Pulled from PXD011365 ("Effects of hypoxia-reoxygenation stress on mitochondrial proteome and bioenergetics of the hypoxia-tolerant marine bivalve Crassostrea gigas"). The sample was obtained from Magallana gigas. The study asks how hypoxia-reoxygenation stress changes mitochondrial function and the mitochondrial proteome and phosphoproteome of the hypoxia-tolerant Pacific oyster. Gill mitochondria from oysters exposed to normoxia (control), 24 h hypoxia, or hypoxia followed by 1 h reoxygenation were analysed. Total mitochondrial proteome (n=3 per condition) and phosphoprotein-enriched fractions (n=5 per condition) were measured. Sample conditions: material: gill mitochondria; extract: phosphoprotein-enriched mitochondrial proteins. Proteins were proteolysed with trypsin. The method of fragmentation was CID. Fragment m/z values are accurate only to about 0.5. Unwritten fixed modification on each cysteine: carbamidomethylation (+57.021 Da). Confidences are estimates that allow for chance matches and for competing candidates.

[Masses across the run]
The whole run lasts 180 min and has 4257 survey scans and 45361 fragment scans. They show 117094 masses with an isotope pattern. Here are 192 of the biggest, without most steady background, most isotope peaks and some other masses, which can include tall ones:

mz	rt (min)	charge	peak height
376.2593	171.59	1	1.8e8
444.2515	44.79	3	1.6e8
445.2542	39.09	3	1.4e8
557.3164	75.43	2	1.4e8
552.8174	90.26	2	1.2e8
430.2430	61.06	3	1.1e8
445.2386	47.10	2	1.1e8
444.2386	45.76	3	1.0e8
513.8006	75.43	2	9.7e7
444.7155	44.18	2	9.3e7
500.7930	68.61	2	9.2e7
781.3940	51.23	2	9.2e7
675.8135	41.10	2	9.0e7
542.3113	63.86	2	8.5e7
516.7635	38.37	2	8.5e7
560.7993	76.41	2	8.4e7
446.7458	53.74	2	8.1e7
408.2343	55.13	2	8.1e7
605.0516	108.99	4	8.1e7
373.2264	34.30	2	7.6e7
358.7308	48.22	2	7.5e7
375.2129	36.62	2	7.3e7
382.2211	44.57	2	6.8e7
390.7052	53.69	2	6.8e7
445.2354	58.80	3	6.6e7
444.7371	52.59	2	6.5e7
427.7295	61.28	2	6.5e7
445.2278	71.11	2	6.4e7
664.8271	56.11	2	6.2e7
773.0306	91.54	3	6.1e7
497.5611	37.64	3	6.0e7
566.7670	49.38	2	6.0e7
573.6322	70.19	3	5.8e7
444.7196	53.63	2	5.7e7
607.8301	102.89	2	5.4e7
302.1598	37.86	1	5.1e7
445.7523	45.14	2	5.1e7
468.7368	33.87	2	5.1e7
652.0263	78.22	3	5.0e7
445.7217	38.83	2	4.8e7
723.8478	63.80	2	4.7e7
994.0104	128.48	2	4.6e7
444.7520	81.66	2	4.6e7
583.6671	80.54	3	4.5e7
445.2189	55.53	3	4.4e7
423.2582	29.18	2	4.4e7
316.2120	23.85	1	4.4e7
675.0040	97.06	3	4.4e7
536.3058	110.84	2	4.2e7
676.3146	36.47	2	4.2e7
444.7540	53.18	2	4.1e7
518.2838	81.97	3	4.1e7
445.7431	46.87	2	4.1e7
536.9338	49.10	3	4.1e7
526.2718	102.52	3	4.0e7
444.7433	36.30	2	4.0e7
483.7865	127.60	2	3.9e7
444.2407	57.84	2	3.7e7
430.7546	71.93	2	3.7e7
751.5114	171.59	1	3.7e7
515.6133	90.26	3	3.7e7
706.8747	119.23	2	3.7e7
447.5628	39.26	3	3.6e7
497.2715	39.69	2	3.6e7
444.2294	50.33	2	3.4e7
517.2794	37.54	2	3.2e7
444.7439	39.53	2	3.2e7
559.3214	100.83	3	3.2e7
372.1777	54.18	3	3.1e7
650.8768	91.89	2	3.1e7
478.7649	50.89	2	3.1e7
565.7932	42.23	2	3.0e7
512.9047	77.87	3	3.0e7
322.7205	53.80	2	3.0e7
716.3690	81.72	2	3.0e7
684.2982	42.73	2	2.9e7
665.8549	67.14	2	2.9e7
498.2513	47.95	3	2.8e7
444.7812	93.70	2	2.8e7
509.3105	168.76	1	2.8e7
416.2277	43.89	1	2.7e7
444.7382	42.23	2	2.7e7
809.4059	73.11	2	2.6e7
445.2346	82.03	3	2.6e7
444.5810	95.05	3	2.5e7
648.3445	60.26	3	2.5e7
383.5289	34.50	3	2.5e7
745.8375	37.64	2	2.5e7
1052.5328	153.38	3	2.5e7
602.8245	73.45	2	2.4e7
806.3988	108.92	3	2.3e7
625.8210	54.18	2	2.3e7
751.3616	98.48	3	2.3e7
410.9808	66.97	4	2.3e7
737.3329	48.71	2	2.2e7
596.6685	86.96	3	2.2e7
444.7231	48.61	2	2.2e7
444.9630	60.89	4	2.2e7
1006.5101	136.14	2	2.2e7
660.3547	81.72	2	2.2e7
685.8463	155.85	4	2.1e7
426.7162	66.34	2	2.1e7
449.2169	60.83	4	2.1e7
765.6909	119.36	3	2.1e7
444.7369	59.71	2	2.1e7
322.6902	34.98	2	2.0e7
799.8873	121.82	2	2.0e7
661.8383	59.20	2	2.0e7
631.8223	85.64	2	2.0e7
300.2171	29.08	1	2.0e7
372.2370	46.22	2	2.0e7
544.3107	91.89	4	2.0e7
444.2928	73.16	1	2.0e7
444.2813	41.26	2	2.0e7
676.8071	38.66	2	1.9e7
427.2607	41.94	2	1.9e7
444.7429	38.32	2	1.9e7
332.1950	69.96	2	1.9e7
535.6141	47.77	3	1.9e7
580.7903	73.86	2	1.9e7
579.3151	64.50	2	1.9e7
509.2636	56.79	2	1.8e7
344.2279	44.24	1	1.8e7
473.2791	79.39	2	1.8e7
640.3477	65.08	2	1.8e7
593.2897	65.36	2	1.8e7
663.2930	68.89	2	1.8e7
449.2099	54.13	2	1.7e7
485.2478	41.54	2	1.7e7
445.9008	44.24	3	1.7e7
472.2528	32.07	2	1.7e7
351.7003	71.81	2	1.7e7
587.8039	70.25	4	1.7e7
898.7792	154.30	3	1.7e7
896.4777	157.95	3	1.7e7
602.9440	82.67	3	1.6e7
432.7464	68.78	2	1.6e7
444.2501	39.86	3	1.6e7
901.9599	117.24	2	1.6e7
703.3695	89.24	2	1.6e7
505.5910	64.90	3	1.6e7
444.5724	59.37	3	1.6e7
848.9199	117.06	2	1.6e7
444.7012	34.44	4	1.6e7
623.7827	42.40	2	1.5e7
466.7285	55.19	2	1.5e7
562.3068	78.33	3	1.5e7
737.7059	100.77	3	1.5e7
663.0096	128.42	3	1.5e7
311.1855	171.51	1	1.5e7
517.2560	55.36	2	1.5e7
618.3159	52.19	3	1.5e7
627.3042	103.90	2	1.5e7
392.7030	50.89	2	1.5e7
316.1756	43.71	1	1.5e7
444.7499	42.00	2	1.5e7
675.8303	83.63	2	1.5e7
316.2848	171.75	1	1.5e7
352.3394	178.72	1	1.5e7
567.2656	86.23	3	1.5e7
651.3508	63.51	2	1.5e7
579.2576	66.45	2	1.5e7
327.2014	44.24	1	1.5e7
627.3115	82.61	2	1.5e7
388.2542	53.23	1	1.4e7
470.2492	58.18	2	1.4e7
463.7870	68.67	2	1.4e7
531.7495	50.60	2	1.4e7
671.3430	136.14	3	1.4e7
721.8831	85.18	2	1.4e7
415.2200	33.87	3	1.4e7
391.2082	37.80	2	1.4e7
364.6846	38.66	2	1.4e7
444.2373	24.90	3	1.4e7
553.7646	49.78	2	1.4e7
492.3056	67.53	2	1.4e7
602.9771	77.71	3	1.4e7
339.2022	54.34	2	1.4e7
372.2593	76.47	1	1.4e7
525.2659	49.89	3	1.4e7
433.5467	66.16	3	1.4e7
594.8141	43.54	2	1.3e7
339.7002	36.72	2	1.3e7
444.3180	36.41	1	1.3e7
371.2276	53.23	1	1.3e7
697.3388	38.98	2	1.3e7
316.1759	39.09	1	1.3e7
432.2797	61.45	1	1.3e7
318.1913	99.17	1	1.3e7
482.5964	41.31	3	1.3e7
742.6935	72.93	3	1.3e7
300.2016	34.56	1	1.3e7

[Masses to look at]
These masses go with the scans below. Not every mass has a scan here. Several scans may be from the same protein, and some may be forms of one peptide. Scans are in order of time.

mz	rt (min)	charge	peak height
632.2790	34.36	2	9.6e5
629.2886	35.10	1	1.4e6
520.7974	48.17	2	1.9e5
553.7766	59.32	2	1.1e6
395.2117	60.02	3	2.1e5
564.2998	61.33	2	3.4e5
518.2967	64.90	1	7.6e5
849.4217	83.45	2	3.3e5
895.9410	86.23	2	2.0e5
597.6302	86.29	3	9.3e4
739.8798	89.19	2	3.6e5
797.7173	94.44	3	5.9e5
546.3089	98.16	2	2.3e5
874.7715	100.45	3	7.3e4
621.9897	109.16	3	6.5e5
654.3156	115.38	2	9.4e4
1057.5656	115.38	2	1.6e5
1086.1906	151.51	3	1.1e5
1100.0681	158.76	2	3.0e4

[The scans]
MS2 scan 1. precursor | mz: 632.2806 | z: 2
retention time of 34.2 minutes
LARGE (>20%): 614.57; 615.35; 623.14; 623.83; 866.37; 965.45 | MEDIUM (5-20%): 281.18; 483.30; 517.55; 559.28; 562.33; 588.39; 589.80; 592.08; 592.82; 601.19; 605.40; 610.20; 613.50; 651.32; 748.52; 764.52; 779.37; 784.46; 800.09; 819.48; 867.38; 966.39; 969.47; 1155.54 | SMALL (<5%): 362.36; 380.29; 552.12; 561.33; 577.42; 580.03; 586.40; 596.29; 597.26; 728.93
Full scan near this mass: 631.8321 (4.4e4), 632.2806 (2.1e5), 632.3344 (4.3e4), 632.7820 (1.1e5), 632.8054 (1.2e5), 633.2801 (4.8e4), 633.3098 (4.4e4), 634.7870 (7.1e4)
Proposed peptides: not identified

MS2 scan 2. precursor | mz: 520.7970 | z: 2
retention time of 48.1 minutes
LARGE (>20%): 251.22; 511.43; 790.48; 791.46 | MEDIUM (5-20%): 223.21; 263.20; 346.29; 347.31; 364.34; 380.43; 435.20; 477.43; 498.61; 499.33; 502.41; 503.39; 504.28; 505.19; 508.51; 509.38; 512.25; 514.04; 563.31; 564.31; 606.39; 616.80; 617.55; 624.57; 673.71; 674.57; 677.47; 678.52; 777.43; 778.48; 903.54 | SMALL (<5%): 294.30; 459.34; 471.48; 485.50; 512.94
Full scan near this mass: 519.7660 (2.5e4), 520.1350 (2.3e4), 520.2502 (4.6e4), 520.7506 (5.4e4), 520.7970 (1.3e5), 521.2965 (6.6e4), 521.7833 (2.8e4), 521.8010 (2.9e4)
Proposed peptides:
1) HIIIEPYR - 99%
From: Transmembrane protein 11 (CGI_10005035, K1PX08, Magallana gigas)
Fragment annotation:
- a2, 223.21
- b2, 251.22
- b3-H2O, 346.29
- b3, 364.34
- y3, 435.20
- b4-H2O, 459.34
- b4, 477.43
- parent-H2O 2+, 511.43
- b5, 606.39
- y5, 677.47
- y5 M+1, 678.52
- y6, 790.48
- y6 M+1, 791.46
- y7, 903.54

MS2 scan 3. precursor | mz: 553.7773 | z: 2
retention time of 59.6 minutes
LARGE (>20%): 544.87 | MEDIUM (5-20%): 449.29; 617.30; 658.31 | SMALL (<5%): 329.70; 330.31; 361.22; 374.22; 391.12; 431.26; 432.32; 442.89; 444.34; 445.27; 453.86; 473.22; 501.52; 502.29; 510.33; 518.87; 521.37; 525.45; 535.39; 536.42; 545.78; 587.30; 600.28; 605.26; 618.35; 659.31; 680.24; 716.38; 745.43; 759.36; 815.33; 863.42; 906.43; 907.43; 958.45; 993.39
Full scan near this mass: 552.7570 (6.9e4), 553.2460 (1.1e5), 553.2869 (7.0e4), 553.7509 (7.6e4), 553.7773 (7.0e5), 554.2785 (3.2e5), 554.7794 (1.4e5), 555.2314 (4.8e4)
Proposed peptides:
1) QDFVDNIQK - 85%
2) another sequence or form - 15%
From: RAP domain-containing protein (A0A8W8NFA8, Magallana gigas)
Fragment annotation:
- b4-NH3, 473.22
- y4, 502.29
- parent-H2O 2+, 544.87
- y5, 617.30
- y5 M+1, 618.35
- y6, 716.38
- b7-NH3, 815.33
- y7, 863.42

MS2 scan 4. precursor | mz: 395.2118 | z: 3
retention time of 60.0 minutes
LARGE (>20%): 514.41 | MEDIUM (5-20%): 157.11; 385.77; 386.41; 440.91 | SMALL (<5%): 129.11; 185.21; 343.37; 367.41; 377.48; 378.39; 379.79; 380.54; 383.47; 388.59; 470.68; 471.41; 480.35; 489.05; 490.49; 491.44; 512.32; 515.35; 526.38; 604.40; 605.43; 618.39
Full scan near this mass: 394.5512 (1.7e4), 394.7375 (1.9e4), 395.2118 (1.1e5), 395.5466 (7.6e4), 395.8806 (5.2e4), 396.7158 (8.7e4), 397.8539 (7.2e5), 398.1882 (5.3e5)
Proposed peptides: not identified

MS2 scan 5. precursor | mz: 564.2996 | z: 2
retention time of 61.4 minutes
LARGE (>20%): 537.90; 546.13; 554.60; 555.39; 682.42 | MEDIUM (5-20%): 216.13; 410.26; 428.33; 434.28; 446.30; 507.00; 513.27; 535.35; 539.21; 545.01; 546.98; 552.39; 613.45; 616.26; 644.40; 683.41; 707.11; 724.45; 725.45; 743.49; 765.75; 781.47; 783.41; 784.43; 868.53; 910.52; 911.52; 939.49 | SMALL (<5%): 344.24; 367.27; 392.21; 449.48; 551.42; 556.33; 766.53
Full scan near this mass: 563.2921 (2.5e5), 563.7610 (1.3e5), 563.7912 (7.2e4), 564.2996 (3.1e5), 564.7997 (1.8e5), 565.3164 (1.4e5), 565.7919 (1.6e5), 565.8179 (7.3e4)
Proposed peptides:
1) STASVFTSISK - 99%
From: RAP domain-containing protein (A0A8W8NFA8, Magallana gigas)
Fragment annotation:
- y2-H2O, 216.13
- b5-H2O, 428.33
- y4, 434.28
- b5, 446.30
- y5, 535.35
- y6, 682.42
- y6 M+1, 683.41
- y8, 868.53
- y9, 939.49

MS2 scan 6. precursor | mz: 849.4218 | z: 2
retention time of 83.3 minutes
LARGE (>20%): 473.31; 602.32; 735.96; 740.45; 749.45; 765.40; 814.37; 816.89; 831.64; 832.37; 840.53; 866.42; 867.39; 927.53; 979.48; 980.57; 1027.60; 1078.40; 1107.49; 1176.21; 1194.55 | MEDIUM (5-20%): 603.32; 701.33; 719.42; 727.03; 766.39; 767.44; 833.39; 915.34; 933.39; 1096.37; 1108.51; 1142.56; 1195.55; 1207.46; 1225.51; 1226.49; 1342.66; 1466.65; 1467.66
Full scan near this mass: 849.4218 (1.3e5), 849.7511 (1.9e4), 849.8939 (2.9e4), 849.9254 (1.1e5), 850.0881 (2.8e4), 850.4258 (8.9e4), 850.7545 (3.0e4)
Proposed peptides:
1) SLSDTSQLTYEQIGR - 99%
From: Receptor ligand binding region domain-containing protein (A0A8W8KEE2, Magallana gigas)
Fragment annotation:
- y4, 473.31
- y5, 602.32
- y5 M+1, 603.32
- b7-H2O, 701.33
- b7, 719.42
- y13-H2O 2+, 740.45
- y13 2+, 749.45
- y6, 765.40
- y6 M+1, 766.39
- b8-H2O, 814.37
- b8, 832.37
- b8 M+1, 833.39
- parent-H2O 2+, 840.53
- y7, 866.42
- y7 M+1, 867.39
- b9-H2O, 915.34
- b9, 933.39
- y8, 979.48
- y8 M+1, 980.57
- b10-H2O, 1078.40
- b10, 1096.37
- y9, 1107.49
- y9 M+1, 1108.51
- y10, 1194.55
- y10 M+1, 1195.55
- b11-H2O, 1207.46
- b11, 1225.51
- b13, 1466.65
- b13 M+1, 1467.66

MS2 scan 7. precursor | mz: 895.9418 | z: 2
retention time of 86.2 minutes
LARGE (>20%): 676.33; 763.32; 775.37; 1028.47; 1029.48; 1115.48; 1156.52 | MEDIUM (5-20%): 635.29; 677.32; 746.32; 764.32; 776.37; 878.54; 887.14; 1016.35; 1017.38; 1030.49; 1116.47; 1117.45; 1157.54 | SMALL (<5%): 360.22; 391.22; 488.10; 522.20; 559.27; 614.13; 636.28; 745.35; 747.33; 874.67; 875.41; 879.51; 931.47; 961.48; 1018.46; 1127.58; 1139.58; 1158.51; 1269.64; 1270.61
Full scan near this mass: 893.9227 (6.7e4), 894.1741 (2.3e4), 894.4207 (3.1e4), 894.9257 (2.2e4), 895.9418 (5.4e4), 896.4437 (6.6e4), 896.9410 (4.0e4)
Proposed peptides:
1) FQDMIQPGVVPTSESR - 99%
From: RAP domain-containing protein (A0A8W8NFA8, Magallana gigas)
Fragment annotation:
- b4, 522.20
- b5, 635.29
- b5 M+1, 636.28
- y6, 676.33
- y6 M+1, 677.32
- b6-H2O, 745.35
- b6-NH3, 746.32
- b6-NH3 M+1, 747.33
- b6, 763.32
- b6 M+1, 764.32
- y7, 775.37
- y7 M+1, 776.37
- parent-H2O 2+, 887.14
- y9, 931.47
- b9, 1016.35
- b9 M+1, 1017.38
- y10, 1028.47
- y10 M+1, 1029.48
- b10, 1115.48
- b10 M+1, 1116.47
- y11-NH3, 1139.58
- y11, 1156.52
- y11 M+1, 1157.54
- y12, 1269.64
- y12 M+1, 1270.61

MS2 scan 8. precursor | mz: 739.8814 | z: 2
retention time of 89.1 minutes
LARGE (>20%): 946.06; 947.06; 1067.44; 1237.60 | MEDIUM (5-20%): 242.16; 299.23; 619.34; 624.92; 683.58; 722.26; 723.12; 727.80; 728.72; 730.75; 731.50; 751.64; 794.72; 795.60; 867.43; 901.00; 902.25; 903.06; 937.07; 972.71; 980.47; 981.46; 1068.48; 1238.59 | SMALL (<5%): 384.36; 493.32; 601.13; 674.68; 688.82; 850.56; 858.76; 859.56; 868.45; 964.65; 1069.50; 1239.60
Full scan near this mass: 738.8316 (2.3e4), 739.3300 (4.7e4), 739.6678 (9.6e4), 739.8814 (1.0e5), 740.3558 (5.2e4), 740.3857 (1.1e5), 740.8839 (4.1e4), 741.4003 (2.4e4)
Proposed peptides:
1) IQGLSLQDMTSASK - 99%
From: Transmembrane protein 11 (CGI_10005035, K1PX08, Magallana gigas)
Fragment annotation:
- b2, 242.16
- b3, 299.23
- a4, 384.36
- y5, 493.32
- y12 2+, 619.34
- y13 2+, 683.58
- y7-NH3, 722.26
- parent-H2O 2+, 730.75
- y8, 867.43
- y8 M+1, 868.45
- y9, 980.47
- y9 M+1, 981.46
- y10, 1067.44
- y10 M+1, 1068.48
- y12, 1237.60
- y12 M+1, 1238.59

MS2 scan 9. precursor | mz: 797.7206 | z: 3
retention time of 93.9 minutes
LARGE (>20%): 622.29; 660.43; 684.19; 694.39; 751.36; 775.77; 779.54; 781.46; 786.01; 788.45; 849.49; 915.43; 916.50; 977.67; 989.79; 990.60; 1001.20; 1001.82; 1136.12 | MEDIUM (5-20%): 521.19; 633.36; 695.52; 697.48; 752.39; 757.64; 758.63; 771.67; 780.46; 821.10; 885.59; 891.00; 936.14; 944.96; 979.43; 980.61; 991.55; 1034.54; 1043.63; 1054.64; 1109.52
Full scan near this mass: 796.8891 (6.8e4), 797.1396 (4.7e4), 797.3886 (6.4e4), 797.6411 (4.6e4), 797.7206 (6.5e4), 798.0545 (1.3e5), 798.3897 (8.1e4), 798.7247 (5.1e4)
Proposed peptides:
1) VPPSITVSPEGGYQDIETTNMR - 90%
From: Dihydrolipoamide acetyltransferase component of pyruvate dehydrogenase complex (A0A8W8NHE3, Magallana gigas)
Fragment annotation:
- y4, 521.19
- y5, 622.29
- b7, 694.39
- b7 M+1, 695.52
- y6, 751.36
- y6 M+1, 752.39
- y13 2+, 757.64
- b8, 781.46
- b16 2+, 821.10
- y15 2+, 849.49
- b17 2+, 885.59
- b18 2+, 936.14
- b19-H2O 2+, 977.67
- y8, 979.43
- b20-H2O 2+, 1034.54
- b20 2+, 1043.63
- b21 2+, 1109.52

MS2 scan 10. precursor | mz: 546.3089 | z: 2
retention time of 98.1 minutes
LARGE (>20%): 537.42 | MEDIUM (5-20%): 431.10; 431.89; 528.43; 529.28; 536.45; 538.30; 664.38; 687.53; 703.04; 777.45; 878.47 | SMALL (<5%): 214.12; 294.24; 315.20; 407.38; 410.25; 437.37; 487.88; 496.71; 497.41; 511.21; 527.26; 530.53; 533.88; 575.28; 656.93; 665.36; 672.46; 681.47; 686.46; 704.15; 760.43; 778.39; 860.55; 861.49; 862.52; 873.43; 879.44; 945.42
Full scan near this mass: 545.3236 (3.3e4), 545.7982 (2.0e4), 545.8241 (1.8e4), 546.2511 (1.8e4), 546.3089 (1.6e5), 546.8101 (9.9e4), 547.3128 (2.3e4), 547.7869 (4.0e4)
Proposed peptides:
1) VNTLQELFK - 99%
From: Transcription termination factor 4, mitochondrial (A0A8W8L3I3, Magallana gigas)
Fragment annotation:
- b2, 214.12
- y2, 294.24
- b3, 315.20
- y3, 407.38
- b4-H2O, 410.25
- y4, 536.45
- parent-H2O 2+, 537.42
- y5, 664.38
- y5 M+1, 665.36
- y6-NH3, 760.43
- y6, 777.45
- y6 M+1, 778.39
- y7-H2O, 860.55
- y7-NH3, 861.49
- y7, 878.47
- y7 M+1, 879.44
- b8, 945.42

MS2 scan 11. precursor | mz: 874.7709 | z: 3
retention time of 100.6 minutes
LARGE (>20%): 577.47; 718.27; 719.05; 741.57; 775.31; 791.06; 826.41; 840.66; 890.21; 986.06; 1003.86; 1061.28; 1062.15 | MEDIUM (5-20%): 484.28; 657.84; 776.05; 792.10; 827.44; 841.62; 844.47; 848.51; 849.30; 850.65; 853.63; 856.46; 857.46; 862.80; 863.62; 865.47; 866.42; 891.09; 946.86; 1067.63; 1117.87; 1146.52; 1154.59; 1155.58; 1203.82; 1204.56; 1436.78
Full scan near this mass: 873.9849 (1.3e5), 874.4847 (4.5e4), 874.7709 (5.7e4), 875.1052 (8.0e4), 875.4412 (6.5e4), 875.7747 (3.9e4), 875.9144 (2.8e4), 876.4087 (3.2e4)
Proposed peptides:
1) ESDGIDNIVVVDNVPQVGPDRQEK - 90%
From: Eukaryotic translation initiation factor 3 subunit B (CGI_10021675, K1R9T2, Magallana gigas)
Fragment annotation:
- b5-H2O, 484.28
- y10 2+, 577.47
- y13 2+, 741.57
- y14 2+, 791.06
- y15 2+, 840.66
- b8, 844.47
- y16 2+, 890.21
- y17 2+, 946.86
- y18 2+, 1003.86
- y19 2+, 1061.28
- y20 2+, 1117.87
- y21 2+, 1146.52
- y22 2+, 1203.82

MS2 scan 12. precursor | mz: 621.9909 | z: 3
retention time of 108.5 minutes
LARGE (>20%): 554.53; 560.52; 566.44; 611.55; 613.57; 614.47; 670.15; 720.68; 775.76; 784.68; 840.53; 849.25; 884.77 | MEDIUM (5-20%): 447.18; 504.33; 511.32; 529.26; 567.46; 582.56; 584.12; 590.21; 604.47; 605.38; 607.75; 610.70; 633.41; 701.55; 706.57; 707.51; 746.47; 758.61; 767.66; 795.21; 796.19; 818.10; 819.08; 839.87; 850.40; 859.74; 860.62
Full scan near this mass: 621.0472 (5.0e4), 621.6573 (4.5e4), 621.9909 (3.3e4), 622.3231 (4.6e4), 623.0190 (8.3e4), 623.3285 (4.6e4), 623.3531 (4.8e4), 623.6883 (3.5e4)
Proposed peptides: unassigned

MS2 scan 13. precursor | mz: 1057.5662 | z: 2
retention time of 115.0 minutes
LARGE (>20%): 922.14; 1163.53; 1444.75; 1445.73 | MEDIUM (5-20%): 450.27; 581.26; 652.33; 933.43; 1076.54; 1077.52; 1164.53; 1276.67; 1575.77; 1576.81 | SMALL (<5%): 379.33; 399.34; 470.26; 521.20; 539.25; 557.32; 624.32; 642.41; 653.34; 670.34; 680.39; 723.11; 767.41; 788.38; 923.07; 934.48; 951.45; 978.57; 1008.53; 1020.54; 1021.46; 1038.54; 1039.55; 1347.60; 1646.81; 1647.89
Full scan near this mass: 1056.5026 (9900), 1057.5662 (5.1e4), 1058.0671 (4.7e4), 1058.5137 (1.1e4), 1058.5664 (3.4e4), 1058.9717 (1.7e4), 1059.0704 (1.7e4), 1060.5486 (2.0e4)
Proposed peptides:
1) ASIPVAMPALSPTMTEGTIVK - 90%
From: Dihydrolipoamide acetyltransferase component of pyruvate dehydrogenase complex (A0A8W8NHE3, Magallana gigas)
Fragment annotation:
- b5-H2O, 450.27
- b6-H2O, 521.20
- b6, 539.25
- a7, 642.41
- b7-H2O, 652.33
- b7, 670.34
- y14 2+, 723.11
- b8, 767.41
- y15 2+, 788.38
- y18 2+, 922.14
- b10-H2O, 933.43
- b10, 951.45
- y19 2+, 978.57
- b11-H2O, 1020.54
- b11, 1038.54
- y10, 1076.54
- y10 M+1, 1077.52
- y11, 1163.53
- y11 M+1, 1164.53
- y12, 1276.67
- y13, 1347.60
- y14, 1444.75
- y14 M+1, 1445.73
- y15, 1575.77
- y15 M+1, 1576.81
- y16, 1646.81
- y16 M+1, 1647.89

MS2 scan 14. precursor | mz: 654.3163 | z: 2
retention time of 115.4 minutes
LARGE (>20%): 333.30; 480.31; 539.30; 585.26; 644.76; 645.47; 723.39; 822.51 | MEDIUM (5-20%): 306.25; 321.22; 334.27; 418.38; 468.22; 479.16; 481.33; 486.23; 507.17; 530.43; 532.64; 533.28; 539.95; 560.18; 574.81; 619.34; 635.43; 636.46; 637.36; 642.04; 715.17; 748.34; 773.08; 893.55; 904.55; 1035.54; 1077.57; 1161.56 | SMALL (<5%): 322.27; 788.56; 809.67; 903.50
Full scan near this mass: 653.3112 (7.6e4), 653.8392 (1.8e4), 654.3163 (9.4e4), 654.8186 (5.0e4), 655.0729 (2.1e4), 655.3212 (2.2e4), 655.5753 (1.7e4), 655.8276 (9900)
Proposed peptides:
1) DDPSAVYNWIK - 99%
From: Receptor ligand binding region domain-containing protein (A0A8W8KEE2, Magallana gigas)
Fragment annotation:
- b5-H2O, 468.22
- b5, 486.23
- y9-H2O 2+, 530.43
- y9 2+, 539.30
- b6, 585.26
- parent-H2O 2+, 645.47
- y5, 723.39
- b7, 748.34
- y6, 822.51
- y7, 893.55
- y9, 1077.57
- b10, 1161.56

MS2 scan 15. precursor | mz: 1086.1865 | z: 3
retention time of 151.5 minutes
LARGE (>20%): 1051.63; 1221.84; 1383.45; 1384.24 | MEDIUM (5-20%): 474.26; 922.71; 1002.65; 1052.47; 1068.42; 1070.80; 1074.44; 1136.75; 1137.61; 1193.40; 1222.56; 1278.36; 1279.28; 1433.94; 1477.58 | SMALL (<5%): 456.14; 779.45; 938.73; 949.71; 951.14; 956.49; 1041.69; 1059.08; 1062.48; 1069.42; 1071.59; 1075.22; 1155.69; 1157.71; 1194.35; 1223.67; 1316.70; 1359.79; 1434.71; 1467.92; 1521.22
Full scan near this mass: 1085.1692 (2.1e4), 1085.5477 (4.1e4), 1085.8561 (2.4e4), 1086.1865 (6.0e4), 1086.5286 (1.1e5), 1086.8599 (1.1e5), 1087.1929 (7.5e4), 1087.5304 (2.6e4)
Proposed peptides:
1) DTSSTPIIGLIGPEYSHEAMDTSSYISSLGK - 90%
From: Receptor ligand binding region domain-containing protein (A0A8W8KEE2, Magallana gigas)
Fragment annotation:
- y26 3+, 922.71
- y17 2+, 938.73
- b18 2+, 949.71
- b20-H2O 2+, 1041.69
- y19 2+, 1051.63
- y21 2+, 1136.75
- b12, 1155.69
- y11, 1157.71
- y22 2+ or b23-H2O 2+, 1193.40
- y23 2+, 1221.84
- y24 2+, 1278.36
- y13, 1359.79
- y26 2+, 1383.45
- y27 2+, 1433.94

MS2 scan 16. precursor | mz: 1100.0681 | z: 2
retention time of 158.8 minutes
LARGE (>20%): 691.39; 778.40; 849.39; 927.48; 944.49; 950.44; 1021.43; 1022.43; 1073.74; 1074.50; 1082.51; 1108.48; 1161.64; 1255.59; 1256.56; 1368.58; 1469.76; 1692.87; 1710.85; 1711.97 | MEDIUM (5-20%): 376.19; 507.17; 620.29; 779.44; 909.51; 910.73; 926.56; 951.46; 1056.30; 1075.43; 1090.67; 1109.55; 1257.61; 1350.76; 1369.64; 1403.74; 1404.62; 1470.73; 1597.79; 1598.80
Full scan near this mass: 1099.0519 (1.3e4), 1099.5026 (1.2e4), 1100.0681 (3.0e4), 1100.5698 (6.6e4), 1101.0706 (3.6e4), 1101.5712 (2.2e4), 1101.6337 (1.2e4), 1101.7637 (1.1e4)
Proposed peptides:
1) NNFILQTLFSATASALSDGTK - 99%
From: Receptor ligand binding region domain-containing protein (A0A8W8KEE2, Magallana gigas)
Fragment annotation:
- b3, 376.19
- y5, 507.17
- y6, 620.29
- y7, 691.39
- y8, 778.40
- y8 M+1, 779.44
- y9, 849.39
- b8-H2O, 926.56
- b8-NH3, 927.48
- b8, 944.49
- y10, 950.44
- y10 M+1, 951.46
- y11, 1021.43
- y11 M+1, 1022.43
- b9-NH3, 1074.50
- b9-NH3 M+1, 1075.43
- y12, 1108.48
- y12 M+1, 1109.55
- b10-NH3, 1161.64
- y13, 1255.59
- y13 M+1, 1256.56
- b12, 1350.76
- y14, 1368.58
- y14 M+1, 1369.64
- b13-H2O, 1403.74
- b13-H2O M+1, 1404.62
- y15, 1469.76
- y15 M+1, 1470.73
- y16, 1597.79
- y16 M+1, 1598.80
- b16, 1692.87
- y17, 1710.85
- y17 M+1, 1711.97

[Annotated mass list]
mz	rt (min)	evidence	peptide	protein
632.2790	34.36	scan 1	not assigned	-
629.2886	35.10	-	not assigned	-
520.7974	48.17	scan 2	HIIIEPYR	Transmembrane protein 11 (K1PX08)
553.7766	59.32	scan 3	QDFVDNIQK	RAP domain-containing protein (A0A8W8NFA8)
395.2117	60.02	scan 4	not assigned	-
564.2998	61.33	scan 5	STASVFTSISK	RAP domain-containing protein (A0A8W8NFA8)
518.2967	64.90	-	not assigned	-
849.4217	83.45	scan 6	SLSDTSQLTYEQIGR	Receptor ligand binding region domain-containing protein (A0A8W8KEE2)
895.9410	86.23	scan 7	FQDMIQPGVVPTSESR	RAP domain-containing protein (A0A8W8NFA8)
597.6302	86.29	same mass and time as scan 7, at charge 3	FQDMIQPGVVPTSESR	RAP domain-containing protein (A0A8W8NFA8)
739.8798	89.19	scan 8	IQGLSLQDMTSASK	Transmembrane protein 11 (K1PX08)
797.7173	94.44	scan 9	VPPSITVSPEGGYQDIETTNMR	Dihydrolipoamide acetyltransferase component of pyruvate dehydrogenase complex (A0A8W8NHE3)
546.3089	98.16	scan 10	VNTLQELFK	Transcription termination factor 4, mitochondrial (A0A8W8L3I3)
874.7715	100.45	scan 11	ESDGIDNIVVVDNVPQVGPDRQEK	Eukaryotic translation initiation factor 3 subunit B (K1R9T2)
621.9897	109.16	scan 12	not assigned	-
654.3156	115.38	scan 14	DDPSAVYNWIK	Receptor ligand binding region domain-containing protein (A0A8W8KEE2)
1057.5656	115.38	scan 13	ASIPVAMPALSPTMTEGTIVK	Dihydrolipoamide acetyltransferase component of pyruvate dehydrogenase complex (A0A8W8NHE3)
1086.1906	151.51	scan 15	DTSSTPIIGLIGPEYSHEAMDTSSYISSLGK	Receptor ligand binding region domain-containing protein (A0A8W8KEE2)
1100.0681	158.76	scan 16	NNFILQTLFSATASALSDGTK	Receptor ligand binding region domain-containing protein (A0A8W8KEE2)

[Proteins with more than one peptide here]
- Scans 2 and 8: 2 peptides of Transmembrane protein 11 (CGI_10005035, K1PX08, Magallana gigas). These scans cover residues 13-20 and 93-106 of its 142 residues.
- Scans 3, 5 and 7: 3 peptides of RAP domain-containing protein (A0A8W8NFA8, Magallana gigas). These scans cover residues 306-316, 451-459 and 567-582 of its 625 residues.
- Scans 6, 14, 15 and 16: 4 peptides of Receptor ligand binding region domain-containing protein (A0A8W8KEE2, Magallana gigas). These scans cover residues 108-159, 926-936 and 970-984 of its 1132 residues.
- Scans 9 and 13: 2 peptides of Dihydrolipoamide acetyltransferase component of pyruvate dehydrogenase complex (A0A8W8NHE3, Magallana gigas). These scans cover residues 48-68 and 243-264 of its 474 residues.